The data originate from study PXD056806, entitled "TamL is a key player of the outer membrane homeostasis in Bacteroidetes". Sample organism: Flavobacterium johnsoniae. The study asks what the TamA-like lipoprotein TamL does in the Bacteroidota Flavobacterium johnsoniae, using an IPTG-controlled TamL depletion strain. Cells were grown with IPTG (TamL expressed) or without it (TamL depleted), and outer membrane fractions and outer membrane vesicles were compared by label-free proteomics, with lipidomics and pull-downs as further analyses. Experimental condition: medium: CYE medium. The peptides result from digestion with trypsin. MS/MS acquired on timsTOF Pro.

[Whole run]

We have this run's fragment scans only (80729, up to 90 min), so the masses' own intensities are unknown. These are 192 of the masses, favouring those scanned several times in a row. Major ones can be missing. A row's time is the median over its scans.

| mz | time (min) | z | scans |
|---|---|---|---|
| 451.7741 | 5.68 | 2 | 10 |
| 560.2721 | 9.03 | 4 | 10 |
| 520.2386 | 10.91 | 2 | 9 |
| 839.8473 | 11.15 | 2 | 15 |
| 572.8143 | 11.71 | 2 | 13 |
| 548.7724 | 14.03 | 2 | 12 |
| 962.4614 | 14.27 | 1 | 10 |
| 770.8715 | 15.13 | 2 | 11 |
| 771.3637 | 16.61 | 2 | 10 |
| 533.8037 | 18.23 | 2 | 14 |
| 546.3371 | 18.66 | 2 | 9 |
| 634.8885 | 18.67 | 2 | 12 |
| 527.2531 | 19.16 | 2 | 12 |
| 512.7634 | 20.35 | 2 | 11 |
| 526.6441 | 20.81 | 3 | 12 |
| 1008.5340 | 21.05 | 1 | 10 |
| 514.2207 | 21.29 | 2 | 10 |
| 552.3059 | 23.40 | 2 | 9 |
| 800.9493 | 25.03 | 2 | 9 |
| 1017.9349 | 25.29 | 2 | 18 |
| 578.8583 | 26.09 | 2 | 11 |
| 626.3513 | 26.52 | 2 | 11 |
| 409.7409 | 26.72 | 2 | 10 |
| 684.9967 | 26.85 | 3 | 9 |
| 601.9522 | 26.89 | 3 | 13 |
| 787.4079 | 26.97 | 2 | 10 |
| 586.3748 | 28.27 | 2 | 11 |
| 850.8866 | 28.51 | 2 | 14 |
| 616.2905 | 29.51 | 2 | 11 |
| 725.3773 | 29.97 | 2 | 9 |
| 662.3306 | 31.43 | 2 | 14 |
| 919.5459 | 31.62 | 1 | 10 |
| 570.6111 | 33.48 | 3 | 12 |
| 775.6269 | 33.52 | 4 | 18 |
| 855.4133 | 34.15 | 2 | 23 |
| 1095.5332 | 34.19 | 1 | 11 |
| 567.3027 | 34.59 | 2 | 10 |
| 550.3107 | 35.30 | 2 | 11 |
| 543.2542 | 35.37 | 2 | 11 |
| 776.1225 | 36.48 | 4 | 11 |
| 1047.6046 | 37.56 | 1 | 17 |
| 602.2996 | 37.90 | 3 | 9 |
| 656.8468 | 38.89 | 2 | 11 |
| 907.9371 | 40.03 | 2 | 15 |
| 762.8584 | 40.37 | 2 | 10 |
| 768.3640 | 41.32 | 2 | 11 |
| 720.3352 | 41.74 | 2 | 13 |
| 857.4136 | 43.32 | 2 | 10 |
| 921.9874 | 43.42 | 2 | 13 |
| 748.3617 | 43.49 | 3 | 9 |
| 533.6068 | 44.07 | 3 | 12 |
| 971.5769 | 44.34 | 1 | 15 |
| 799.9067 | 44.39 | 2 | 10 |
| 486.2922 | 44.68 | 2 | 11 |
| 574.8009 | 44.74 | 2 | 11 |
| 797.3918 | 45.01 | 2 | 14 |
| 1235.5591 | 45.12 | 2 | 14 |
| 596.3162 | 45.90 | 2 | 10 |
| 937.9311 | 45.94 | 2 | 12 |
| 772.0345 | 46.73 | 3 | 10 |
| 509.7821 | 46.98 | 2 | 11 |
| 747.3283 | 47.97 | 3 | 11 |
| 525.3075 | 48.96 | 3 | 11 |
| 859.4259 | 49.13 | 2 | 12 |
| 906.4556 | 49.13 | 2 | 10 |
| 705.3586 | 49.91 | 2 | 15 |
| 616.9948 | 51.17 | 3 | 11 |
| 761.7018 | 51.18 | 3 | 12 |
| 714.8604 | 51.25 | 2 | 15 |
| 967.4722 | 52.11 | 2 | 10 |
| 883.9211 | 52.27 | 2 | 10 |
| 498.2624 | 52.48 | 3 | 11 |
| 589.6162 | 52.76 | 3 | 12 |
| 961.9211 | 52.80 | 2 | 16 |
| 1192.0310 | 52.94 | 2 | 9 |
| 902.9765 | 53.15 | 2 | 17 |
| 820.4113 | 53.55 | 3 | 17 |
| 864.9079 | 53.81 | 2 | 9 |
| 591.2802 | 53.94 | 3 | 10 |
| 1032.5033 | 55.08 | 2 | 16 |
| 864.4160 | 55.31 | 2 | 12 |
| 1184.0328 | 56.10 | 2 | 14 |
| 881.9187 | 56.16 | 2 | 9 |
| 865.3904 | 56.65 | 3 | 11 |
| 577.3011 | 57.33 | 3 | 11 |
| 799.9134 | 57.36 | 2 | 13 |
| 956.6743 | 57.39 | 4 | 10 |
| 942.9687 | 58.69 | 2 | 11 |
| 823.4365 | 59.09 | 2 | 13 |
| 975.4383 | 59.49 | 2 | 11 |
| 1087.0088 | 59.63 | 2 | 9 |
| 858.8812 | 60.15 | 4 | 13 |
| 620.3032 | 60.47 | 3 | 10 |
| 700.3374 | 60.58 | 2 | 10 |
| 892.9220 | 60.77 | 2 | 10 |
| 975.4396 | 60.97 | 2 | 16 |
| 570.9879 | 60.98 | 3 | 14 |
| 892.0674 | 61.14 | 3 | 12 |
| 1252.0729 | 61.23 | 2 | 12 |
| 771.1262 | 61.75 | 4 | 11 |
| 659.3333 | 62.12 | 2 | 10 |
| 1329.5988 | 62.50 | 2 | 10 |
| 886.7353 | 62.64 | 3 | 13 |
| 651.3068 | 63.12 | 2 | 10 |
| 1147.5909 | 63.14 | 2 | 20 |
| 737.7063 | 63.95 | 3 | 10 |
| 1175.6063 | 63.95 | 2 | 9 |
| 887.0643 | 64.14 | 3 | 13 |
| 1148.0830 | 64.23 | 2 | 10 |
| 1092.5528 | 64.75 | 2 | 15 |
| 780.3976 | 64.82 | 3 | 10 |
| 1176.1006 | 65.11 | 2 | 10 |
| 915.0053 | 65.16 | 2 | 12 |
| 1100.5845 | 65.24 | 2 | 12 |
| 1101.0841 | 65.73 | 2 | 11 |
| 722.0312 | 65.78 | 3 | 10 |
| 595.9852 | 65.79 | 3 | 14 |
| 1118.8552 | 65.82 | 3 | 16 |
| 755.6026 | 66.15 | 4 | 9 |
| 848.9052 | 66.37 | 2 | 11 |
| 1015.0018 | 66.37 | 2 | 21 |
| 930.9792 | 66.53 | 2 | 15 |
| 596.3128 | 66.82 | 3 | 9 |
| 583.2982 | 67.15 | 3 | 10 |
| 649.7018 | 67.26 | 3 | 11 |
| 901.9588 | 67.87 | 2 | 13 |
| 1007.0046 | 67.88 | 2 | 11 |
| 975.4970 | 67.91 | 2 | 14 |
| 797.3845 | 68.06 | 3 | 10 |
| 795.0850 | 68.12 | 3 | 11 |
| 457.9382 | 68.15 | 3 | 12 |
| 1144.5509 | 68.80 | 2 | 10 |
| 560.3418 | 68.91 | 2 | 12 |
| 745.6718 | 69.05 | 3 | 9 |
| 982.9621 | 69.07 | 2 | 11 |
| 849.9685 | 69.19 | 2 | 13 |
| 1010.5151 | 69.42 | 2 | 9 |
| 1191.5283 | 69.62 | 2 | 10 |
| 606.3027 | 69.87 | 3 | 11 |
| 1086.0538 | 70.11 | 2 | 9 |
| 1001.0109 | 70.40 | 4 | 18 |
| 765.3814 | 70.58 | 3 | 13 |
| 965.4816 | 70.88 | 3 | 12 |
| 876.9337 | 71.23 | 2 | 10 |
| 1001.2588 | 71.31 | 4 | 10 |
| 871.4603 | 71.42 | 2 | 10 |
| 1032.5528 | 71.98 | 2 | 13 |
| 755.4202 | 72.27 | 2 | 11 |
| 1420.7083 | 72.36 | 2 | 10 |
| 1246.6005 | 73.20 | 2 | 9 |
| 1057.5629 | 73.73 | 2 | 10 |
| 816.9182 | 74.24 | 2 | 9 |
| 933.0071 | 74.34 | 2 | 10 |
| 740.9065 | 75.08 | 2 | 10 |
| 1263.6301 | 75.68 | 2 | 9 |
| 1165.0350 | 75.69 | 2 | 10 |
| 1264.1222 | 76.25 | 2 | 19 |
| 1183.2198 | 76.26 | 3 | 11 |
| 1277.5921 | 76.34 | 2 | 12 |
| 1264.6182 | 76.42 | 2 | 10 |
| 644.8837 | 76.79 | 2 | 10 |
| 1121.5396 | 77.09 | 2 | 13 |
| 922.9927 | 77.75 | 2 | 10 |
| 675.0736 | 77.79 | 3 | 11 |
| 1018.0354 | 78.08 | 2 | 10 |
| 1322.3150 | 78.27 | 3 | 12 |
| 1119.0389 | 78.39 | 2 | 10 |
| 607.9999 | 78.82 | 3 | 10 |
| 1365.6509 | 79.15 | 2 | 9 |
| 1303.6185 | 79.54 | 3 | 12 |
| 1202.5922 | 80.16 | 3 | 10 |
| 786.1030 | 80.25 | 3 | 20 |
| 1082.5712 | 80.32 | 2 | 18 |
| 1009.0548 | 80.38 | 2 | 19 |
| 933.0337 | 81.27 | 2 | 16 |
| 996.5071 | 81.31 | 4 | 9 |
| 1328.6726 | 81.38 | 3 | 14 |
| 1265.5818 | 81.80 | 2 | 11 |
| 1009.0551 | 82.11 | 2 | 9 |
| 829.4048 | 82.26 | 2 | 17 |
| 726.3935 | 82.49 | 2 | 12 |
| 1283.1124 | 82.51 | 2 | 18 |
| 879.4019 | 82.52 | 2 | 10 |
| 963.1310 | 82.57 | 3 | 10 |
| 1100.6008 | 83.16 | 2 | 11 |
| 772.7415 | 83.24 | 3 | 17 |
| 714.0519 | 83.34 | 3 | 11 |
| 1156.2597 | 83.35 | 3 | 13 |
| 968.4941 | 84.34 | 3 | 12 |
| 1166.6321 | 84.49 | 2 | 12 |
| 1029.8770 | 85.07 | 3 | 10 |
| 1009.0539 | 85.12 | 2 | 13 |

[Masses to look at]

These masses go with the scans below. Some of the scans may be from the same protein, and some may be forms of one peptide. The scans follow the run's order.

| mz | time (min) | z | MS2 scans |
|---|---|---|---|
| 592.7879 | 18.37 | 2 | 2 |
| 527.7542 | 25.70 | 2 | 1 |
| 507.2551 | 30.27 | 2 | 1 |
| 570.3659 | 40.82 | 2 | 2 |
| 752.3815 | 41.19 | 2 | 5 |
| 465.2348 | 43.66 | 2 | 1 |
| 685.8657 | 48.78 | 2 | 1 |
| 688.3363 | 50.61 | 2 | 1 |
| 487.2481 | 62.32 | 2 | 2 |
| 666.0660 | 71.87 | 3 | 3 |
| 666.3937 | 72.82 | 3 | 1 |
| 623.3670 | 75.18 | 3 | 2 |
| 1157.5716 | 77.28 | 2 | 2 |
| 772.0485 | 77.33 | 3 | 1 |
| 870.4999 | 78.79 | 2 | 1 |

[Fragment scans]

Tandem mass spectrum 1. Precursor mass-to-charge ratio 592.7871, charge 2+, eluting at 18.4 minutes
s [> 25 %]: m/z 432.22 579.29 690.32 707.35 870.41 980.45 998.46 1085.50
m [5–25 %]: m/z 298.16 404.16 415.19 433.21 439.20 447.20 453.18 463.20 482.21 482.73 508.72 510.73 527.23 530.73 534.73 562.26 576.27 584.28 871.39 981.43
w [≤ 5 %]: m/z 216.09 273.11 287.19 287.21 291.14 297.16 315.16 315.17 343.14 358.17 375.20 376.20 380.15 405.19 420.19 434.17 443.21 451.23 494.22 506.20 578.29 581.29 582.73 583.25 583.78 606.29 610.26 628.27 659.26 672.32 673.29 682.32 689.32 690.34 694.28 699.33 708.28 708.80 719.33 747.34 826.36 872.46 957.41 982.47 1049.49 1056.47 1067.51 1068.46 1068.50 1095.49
Interpretation: VSQYQFGNNK, probability 99%
From: Carboxypeptidase-like regulatory domain-containing protein (Fjoh_0576, A5FMF7)
Peak identities: 297.16 b3-H2O | 315.17 b3 | 358.17 y3-NH3 | 375.20 y3 | 415.19 y4-NH3 | 432.22 y4 | 439.20 internal YQF | 447.20 internal QFGN | 534.73 y9-NH3 2+ | 562.26 y5-NH3 | 579.29 y5 | 583.78 precursor-H2O 2+ | 584.28 precursor-NH3 2+ | 606.29 b5 | 690.32 y6-NH3 | 707.35 y6 | 870.41 y7 | 981.43 y8-NH3 | 998.46 y8 | 1067.51 y9-H2O | 1068.46 y9-NH3 | 1085.50 y9

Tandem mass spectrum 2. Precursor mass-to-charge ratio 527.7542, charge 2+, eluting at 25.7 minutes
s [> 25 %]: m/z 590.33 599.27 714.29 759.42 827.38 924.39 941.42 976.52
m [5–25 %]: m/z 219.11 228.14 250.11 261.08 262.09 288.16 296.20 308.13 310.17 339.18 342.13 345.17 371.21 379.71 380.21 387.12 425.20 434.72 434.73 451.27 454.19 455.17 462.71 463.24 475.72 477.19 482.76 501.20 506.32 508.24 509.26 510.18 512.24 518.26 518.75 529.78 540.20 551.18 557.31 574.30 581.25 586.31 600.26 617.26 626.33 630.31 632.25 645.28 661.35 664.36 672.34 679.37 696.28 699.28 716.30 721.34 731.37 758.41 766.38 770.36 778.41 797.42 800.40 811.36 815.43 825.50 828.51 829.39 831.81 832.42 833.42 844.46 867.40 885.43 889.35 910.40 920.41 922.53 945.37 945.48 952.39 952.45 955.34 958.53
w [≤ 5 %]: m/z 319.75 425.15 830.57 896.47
Interpretation: INIDSSDYK, probability 99%
From: Carboxypeptidase-like regulatory domain-containing protein (Fjoh_0576, A5FMF7)
Peak identities: 228.14 b2 | 310.17 y2 | 425.20 y3 | 518.75 precursor-H2O 2+ | 581.25 y5-H2O | 599.27 y5 | 630.31 b6 | 714.29 y6 | 827.38 y7 | 924.39 y8-NH3 | 941.42 y8

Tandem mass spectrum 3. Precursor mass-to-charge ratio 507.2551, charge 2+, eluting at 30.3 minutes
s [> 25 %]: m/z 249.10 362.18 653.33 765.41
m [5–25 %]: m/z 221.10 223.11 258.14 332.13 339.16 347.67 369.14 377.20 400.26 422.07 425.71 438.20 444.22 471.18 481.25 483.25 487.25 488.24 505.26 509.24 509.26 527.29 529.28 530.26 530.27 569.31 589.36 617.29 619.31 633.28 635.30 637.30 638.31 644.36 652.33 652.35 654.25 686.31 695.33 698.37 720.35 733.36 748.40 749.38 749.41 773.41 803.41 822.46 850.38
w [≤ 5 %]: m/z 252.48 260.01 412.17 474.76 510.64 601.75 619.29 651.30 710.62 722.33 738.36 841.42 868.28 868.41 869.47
Interpretation: (-17.03)-QHLFQTEK, probability 99%
From: Carboxypeptidase-like regulatory domain-containing protein (Fjoh_0576, A5FMF7)
Peak identities: 221.10 a2 | 249.10 b2 | 258.14 y2-H2O | 362.18 b3 | 377.20 y3 | 481.25 a4 | 487.25 y4-H2O | 488.24 y4-NH3 | 505.26 y4 | 509.26 b4 | 619.31 b5-H2O | 635.30 y5-NH3 | 637.30 b5 | 652.33 y5 | 720.35 b6-H2O | 738.36 b6 | 748.40 y6-NH3 | 765.41 y6 | 850.38 b7-NH3

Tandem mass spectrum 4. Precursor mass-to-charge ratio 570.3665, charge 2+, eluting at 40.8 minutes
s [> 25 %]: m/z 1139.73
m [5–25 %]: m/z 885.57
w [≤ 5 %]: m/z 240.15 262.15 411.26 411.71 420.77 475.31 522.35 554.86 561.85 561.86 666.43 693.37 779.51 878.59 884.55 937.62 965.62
Interpretation: VRPTIVLVSR, probability 90%
From: Carboxypeptidase-like regulatory domain-containing protein (Fjoh_0576, A5FMF7)
Peak identities: 262.15 y2 | 561.85 precursor-NH3 2+ | 666.43 b6 | 779.51 b7 | 878.59 b8 | 884.55 y8 | 937.62 a9 | 965.62 b9 | 1139.73 precursor

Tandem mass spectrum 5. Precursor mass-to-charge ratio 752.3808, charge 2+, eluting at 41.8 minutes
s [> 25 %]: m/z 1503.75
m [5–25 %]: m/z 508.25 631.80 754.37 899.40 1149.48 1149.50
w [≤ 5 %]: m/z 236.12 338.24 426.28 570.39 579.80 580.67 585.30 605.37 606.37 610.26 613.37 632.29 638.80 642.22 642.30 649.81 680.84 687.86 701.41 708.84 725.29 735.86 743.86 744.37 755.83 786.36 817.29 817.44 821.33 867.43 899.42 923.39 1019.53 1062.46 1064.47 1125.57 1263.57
Interpretation: KIISYNNYEGFR, probability 99%
From: Carboxypeptidase-like regulatory domain-containing protein (Fjoh_0576, A5FMF7)
Peak identities: 508.25 y4 | 605.37 b5 | 631.80 y10 2+ | 701.41 b6-H2O | 743.86 precursor-NH3 2+ | 899.40 y7 | 1062.46 y8 | 1125.57 b9 | 1149.50 y9 | 1503.75 precursor

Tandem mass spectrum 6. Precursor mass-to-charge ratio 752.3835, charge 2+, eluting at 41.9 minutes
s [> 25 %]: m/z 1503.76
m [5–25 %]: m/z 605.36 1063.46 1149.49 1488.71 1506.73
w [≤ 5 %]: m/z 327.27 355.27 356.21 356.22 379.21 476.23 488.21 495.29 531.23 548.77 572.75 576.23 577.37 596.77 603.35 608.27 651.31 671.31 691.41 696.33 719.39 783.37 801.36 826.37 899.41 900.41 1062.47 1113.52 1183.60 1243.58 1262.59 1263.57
The same precursor as scan 5 and at about the same time. Shared peaks include that scan's b5, y7, y8 and y9.
Interpretation: KIISYNNYEGFR, probability 90%
From: Carboxypeptidase-like regulatory domain-containing protein (Fjoh_0576, A5FMF7)
Peak identities: 327.27 a3 | 355.27 b3 | 379.21 y3 | 577.37 a5 | 605.36 b5 | 671.31 y5 | 899.41 y7 | 1062.47 y8 | 1149.49 y9 | 1262.59 y10 | 1503.76 precursor

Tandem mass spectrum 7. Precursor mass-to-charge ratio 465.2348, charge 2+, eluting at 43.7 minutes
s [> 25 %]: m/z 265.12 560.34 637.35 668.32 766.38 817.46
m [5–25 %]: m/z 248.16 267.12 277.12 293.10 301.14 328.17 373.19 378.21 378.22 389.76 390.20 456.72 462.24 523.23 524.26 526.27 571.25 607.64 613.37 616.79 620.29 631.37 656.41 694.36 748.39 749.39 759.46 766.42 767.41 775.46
Interpretation: YELFETK, probability 90%
From: Carboxypeptidase-like regulatory domain-containing protein (Fjoh_0576, A5FMF7)
Peak identities: 248.16 y2 | 265.12 a2 | 390.20 internal ELF | 456.72 precursor-NH3 2+ | 524.26 y4 | 637.35 y5 | 748.39 y6-H2O | 749.39 y6-NH3 | 766.38 y6

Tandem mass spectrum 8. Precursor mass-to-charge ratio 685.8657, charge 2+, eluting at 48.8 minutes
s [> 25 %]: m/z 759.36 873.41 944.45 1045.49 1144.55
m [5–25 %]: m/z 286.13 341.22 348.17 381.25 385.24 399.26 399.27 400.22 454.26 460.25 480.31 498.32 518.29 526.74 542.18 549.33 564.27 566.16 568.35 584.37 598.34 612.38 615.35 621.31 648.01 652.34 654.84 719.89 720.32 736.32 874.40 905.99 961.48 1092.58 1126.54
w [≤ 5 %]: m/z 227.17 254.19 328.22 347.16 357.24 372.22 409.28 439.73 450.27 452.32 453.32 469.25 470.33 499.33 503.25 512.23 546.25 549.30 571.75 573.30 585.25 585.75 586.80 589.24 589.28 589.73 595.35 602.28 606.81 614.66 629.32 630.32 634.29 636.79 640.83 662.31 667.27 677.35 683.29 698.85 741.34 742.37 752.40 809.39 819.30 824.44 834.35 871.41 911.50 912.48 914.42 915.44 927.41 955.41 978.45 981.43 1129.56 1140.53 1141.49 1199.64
Interpretation: LIVTANPDSIDGR, probability 99%
From: Carboxypeptidase-like regulatory domain-containing protein (Fjoh_0576, A5FMF7)
Peak identities: 227.17 b2 | 347.16 y3 | 409.28 b4-H2O | 460.25 y4 | 480.31 b5-H2O | 498.32 b5 | 564.27 y11-NH3 2+ | 585.25 internal PDSIDG | 595.35 b6-NH3 | 612.38 b6 | 629.32 y12 2+ | 662.31 y6 | 677.35 precursor-NH3 2+ | 759.36 y7 | 824.44 b8 | 873.41 y8 | 911.50 b9 | 927.41 y9-NH3 | 944.45 y9 | 1045.49 y10 | 1126.54 y11-H2O | 1144.55 y11

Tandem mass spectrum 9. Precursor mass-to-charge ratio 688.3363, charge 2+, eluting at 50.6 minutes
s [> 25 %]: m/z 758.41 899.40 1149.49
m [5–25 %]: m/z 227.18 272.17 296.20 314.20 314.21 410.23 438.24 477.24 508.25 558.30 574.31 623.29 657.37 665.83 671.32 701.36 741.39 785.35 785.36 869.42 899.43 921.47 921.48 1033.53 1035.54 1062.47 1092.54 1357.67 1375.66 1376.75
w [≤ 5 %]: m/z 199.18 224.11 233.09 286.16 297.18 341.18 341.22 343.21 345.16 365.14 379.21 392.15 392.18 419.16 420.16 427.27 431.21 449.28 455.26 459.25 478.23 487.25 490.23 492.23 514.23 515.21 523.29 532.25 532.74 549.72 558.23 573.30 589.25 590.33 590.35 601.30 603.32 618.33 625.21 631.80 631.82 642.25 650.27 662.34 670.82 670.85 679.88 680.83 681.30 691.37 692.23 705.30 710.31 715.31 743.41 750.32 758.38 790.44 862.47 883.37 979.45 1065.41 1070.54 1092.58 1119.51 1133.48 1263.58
Against scan 5, the neutral mass is about 128.09 Da lighter. Shared peaks include that scan's y4, y7, y8, y9 and y10 2+.
Interpretation: IISYNNYEGFR, probability 99%
From: Carboxypeptidase-like regulatory domain-containing protein (Fjoh_0576, A5FMF7)
Peak identities: 199.18 a2 | 227.18 b2 | 296.20 b3-H2O | 314.21 b3 | 379.21 y3 | 478.23 internal ISYN | 490.23 y4-H2O | 508.25 y4 | 573.30 b5-H2O | 631.80 y10 2+ | 671.32 y5 | 785.35 y6 | 899.40 y7 | 979.45 b8-H2O | 1062.47 y8 | 1149.49 y9 | 1375.66 precursor
Apparently also in the isolation window: LGIGNYTVSQAPR, 2+, precursor 688.37. Ions: 272.17 y2 | 341.22 b4 | 343.21 y3 | 455.26 b5 | 558.30 y5 | 618.33 b6 | 657.37 y6 | 758.41 y7 | 921.48 y8 | 1033.53 b10 | 1092.54 y10

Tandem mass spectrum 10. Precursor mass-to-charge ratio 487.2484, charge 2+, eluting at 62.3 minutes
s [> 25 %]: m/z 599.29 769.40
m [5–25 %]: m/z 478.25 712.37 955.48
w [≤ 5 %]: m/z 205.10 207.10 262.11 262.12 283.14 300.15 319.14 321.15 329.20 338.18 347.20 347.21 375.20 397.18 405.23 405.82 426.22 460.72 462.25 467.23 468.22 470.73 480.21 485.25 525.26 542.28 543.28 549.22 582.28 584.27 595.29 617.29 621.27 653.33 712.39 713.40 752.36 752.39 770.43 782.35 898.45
Interpretation: GFGLGGFYR, probability 99%
From: Carboxypeptidase-like regulatory domain-containing protein (Fjoh_0576, A5FMF7)
Peak identities: 205.10 b2 | 262.11 internal GGF | 262.12 b3 | 300.15 y5 2+ | 321.15 y2-NH3 | 338.18 y2 | 347.21 a4 | 375.20 b4 | 468.22 y3-NH3 | 478.25 precursor-H2O 2+ | 485.25 y3 | 542.28 y4 | 582.28 y5-NH3 | 599.29 y5 | 712.37 y6 | 752.39 y7-NH3 | 769.40 y7

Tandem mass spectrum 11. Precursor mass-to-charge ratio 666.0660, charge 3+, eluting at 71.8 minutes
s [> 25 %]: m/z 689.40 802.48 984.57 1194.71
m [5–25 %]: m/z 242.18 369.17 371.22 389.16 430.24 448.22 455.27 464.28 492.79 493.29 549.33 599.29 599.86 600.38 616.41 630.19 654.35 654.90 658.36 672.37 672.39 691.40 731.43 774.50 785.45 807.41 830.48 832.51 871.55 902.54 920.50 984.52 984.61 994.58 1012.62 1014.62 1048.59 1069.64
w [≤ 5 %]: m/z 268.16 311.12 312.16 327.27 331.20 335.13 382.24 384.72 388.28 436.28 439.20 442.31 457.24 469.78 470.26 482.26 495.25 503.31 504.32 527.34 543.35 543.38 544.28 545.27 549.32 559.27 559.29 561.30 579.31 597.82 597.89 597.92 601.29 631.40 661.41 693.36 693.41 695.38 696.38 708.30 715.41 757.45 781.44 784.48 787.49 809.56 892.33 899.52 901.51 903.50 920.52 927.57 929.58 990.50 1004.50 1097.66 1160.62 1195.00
Interpretation: KIINGYIPIGPVDLDLKK, probability 90%
From: Carboxypeptidase-like regulatory domain-containing protein (Fjoh_0576, A5FMF7)
Peak identities: 312.16 internal PVD | 327.27 a3 | 448.22 internal INGY | 455.27 y8-H2O 2+ | 464.28 y8 2+ | 492.79 y9 2+ | 549.33 y10 2+ | 616.41 y5 | 672.37 b6-NH3 | 689.40 b6 | 731.43 y6 | 784.48 b7-H2O | 785.45 b7-NH3 | 802.48 b7 | 899.52 b8 | 927.57 y8 | 984.57 y9 | 1012.62 b9 | 1069.64 b10 | 1097.66 y10 | 1194.71 y11

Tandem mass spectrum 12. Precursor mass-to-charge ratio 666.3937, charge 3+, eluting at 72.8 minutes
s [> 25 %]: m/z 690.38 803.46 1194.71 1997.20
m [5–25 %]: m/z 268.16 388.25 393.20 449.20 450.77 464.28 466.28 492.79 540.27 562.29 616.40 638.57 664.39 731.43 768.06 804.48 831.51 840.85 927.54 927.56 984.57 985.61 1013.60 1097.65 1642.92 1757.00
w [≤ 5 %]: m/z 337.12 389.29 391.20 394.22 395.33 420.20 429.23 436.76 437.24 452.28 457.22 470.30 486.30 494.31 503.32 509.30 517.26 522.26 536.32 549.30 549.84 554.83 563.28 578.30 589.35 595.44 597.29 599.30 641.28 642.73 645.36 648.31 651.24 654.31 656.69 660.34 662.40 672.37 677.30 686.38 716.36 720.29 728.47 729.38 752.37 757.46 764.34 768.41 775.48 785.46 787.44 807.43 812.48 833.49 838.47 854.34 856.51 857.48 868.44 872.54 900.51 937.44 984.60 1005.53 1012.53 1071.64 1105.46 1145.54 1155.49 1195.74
Against scan 11, this peptide measures about 0.98 Da heavier. Recurring here: scan 11's y5, y6, y8, y8 2+, y9, y9 2+, y10 and y11. Moved by the same mass: scan 11's b6 to 690.38, b7 to 803.46, b8 to 900.51, b9 to 1013.60.
Interpretation: KIIN(+0.98)GYIPIGPVDLDLKK, probability 98%
From: Carboxypeptidase-like regulatory domain-containing protein (Fjoh_0576, A5FMF7)
Peak identities: 268.16 internal PIG | 450.77 b8 2+ | 452.28 b4-H2O | 464.28 y8 2+ | 470.30 b4 | 492.79 y9 2+ | 503.32 y4 | 589.35 y11-NH3 2+ | 616.40 y5 | 672.37 b6-H2O | 690.38 b6 | 731.43 y6 | 785.46 b7-H2O | 803.46 b7 | 812.48 y7-H2O | 900.51 b8 | 927.56 y8 | 984.57 y9 | 985.61 a9 | 1013.60 b9 | 1097.65 y10 | 1194.71 y11 | 1642.92 y15

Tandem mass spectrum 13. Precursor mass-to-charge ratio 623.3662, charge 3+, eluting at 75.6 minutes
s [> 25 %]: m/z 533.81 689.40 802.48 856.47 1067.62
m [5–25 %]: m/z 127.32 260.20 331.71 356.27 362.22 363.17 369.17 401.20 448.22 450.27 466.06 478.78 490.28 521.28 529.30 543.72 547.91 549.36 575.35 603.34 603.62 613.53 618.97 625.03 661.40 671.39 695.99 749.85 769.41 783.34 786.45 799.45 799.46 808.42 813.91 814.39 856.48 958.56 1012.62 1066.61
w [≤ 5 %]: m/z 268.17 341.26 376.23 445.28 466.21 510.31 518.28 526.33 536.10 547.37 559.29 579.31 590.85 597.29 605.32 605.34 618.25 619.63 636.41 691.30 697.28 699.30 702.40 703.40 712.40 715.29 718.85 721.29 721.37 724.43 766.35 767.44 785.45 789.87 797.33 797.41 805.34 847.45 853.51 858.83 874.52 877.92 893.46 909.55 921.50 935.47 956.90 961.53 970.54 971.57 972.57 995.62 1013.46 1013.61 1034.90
Compared with scan 11, this peptide measures about 128.10 Da lighter. The peaks in common include that scan's b6, b7 and b9. Moved by the same mass: that scan's y6 to 603.34 (y5 here), y8 to 799.46 (y7 here), y9 to 856.47 (y8 here), y11 to 1066.61 (y10 here).
Interpretation: KIINGYIPIGPVDLDLK, probability 99%
From: Carboxypeptidase-like regulatory domain-containing protein (Fjoh_0576, A5FMF7)
Peak identities: 260.20 y2 | 268.17 internal PIG | 369.17 internal GPVD | 448.22 internal INGY | 450.27 b8 2+ | 526.33 b5 | 533.81 y10 2+ | 603.34 y5 | 661.40 a6 | 671.39 b6-H2O | 689.40 b6 | 702.40 y6 | 785.45 b7-NH3 | 799.46 y7 | 802.48 b7 | 856.47 y8 | 1012.62 b9 | 1066.61 y10

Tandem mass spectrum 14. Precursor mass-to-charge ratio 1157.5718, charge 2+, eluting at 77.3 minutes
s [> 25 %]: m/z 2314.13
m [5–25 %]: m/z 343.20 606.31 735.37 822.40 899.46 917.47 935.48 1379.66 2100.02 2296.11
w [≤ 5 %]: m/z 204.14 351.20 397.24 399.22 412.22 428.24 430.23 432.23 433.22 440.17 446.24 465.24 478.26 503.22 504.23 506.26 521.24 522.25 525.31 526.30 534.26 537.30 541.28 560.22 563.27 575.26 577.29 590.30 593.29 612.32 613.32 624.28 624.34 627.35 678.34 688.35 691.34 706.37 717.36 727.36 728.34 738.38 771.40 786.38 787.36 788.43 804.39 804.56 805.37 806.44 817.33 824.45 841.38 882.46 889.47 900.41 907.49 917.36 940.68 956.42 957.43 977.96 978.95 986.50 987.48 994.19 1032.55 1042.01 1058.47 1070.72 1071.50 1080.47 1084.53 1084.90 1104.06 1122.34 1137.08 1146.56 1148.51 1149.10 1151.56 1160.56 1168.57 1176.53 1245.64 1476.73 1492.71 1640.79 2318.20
Interpretation: TLQYTQSLPNVLDNDFNFGK, probability 99%
From: Carboxypeptidase-like regulatory domain-containing protein (Fjoh_0576, A5FMF7)
Peak identities: 343.20 b3 | 351.20 y3 | 465.24 y4 | 506.26 b4 | 521.24 internal QYTQ | 612.32 y5 | 717.36 b6-H2O | 735.37 b6 | 804.39 b7-H2O | 805.37 b7-NH3 | 822.40 b7 | 841.38 y7 | 917.47 b8-H2O | 935.48 b8 | 956.42 y8 | 977.96 y17-NH3 2+ | 1032.55 b9 | 1146.56 b10 | 1168.57 y10 | 1245.64 b11 | 1379.66 y12 | 2100.02 y18 | 2314.13 precursor

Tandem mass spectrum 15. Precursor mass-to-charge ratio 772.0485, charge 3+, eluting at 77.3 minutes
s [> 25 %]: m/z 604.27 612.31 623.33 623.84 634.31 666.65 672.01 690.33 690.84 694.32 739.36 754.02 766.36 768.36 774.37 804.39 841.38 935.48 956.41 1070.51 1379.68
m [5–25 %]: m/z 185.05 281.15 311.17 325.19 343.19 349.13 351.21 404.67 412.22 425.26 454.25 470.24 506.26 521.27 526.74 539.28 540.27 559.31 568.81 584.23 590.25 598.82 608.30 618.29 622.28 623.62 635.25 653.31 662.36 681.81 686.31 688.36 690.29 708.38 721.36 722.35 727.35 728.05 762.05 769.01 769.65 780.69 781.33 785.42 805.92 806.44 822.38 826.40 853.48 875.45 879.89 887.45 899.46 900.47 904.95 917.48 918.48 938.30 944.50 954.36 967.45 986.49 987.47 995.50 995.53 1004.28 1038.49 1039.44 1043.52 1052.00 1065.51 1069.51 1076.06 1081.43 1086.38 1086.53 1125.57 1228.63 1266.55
The same neutral mass as scan 14, at another charge and at about the same time. Shared peaks include scan 14's b4, b7, b8, y3, y5, y7, y8 and y12.
Interpretation: TLQYTQSLPNVLDNDFNFGK, probability 99%
From: Carboxypeptidase-like regulatory domain-containing protein (Fjoh_0576, A5FMF7)
Peak identities: 325.19 b3-H2O | 351.21 y3 | 412.22 internal SLPN | 506.26 b4 | 526.74 y9-NH3 2+ | 539.28 internal PNVLD | 612.31 y5 | 681.81 y12-NH3 2+ | 690.33 y12 2+ | 690.84 y12 2+ isotope | 727.35 y6 | 804.39 b7-H2O | 822.38 b7 | 841.38 y7 | 904.95 y16 2+ | 917.48 b8-H2O | 935.48 b8 | 956.41 y8 | 986.49 y17 2+ | 1069.51 y9 | 1228.63 b11-NH3 | 1379.68 y12

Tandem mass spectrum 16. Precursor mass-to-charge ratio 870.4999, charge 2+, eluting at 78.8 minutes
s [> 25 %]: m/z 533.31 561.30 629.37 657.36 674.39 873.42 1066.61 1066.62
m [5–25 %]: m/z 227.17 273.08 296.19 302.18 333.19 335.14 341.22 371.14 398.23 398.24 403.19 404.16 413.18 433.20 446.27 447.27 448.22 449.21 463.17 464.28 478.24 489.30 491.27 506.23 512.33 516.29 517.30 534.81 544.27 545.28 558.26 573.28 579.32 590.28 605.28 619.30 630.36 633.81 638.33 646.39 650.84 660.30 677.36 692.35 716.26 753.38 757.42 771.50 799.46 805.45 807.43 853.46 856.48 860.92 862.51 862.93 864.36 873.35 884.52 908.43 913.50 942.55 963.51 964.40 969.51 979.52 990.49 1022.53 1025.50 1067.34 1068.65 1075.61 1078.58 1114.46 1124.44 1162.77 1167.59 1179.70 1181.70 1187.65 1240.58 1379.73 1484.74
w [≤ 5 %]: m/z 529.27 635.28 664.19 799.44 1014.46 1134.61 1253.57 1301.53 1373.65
Compared with scan 13, this peptide measures about 128.09 Da lighter. The peaks in common include scan 13's y7, y8 and y10. Shifted by that mass: scan 13's b5 to 398.24 (b4 here), b6 to 561.30 (b5 here), b7 to 674.39 (b6 here), b9 to 884.52 (b8 here).
Interpretation: IINGYIPIGPVDLDLK, probability 90%
From: Carboxypeptidase-like regulatory domain-containing protein (Fjoh_0576, A5FMF7)
Peak identities: 227.17 b2 | 335.14 internal NGY | 341.22 b3 | 398.24 b4 | 448.22 internal INGY | 464.28 internal PIGPV | 533.31 a5 | 544.27 b5-NH3 | 561.30 b5 | 646.39 a6 | 657.36 b6-NH3 | 674.39 b6 | 757.42 y14 2+ | 799.46 y7 | 805.45 y15-NH3 2+ | 856.48 y8 | 884.52 b8 | 1066.62 y10 | 1179.70 y11

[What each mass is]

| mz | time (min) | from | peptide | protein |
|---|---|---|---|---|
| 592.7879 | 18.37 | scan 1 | VSQYQFGNNK | Carboxypeptidase-like regulatory domain-containing protein (A5FMF7) |
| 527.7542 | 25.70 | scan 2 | INIDSSDYK | Carboxypeptidase-like regulatory domain-containing protein (A5FMF7) |
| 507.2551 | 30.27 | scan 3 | (-17.03)-QHLFQTEK | Carboxypeptidase-like regulatory domain-containing protein (A5FMF7) |
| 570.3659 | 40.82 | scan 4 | VRPTIVLVSR | Carboxypeptidase-like regulatory domain-containing protein (A5FMF7) |
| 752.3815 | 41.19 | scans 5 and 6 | KIISYNNYEGFR | Carboxypeptidase-like regulatory domain-containing protein (A5FMF7) |
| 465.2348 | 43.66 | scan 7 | YELFETK | Carboxypeptidase-like regulatory domain-containing protein (A5FMF7) |
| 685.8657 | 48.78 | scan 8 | LIVTANPDSIDGR | Carboxypeptidase-like regulatory domain-containing protein (A5FMF7) |
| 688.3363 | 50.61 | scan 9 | IISYNNYEGFR | Carboxypeptidase-like regulatory domain-containing protein (A5FMF7) |
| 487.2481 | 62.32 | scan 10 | GFGLGGFYR | Carboxypeptidase-like regulatory domain-containing protein (A5FMF7) |
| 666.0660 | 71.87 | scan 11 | KIINGYIPIGPVDLDLKK | Carboxypeptidase-like regulatory domain-containing protein (A5FMF7) |
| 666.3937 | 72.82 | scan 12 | KIIN(+0.98)GYIPIGPVDLDLKK | Carboxypeptidase-like regulatory domain-containing protein (A5FMF7) |
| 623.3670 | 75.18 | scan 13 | KIINGYIPIGPVDLDLK | Carboxypeptidase-like regulatory domain-containing protein (A5FMF7) |
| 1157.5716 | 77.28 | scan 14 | TLQYTQSLPNVLDNDFNFGK | Carboxypeptidase-like regulatory domain-containing protein (A5FMF7) |
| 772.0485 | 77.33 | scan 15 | TLQYTQSLPNVLDNDFNFGK | Carboxypeptidase-like regulatory domain-containing protein (A5FMF7) |
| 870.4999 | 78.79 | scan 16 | IINGYIPIGPVDLDLK | Carboxypeptidase-like regulatory domain-containing protein (A5FMF7) |

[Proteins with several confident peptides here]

- Scans 1, 2, 3, 4, 5, 6, 7, 8, 9, 10, 11, 12, 13, 14, 15 and 16: 13 peptides of Carboxypeptidase-like regulatory domain-containing protein (Fjoh_0576, A5FMF7). These scans cover residues 139-151, 166-174, 182-199, 234-240, 448-476, 642-661, 752-761 and 798-806 of its 831 residues.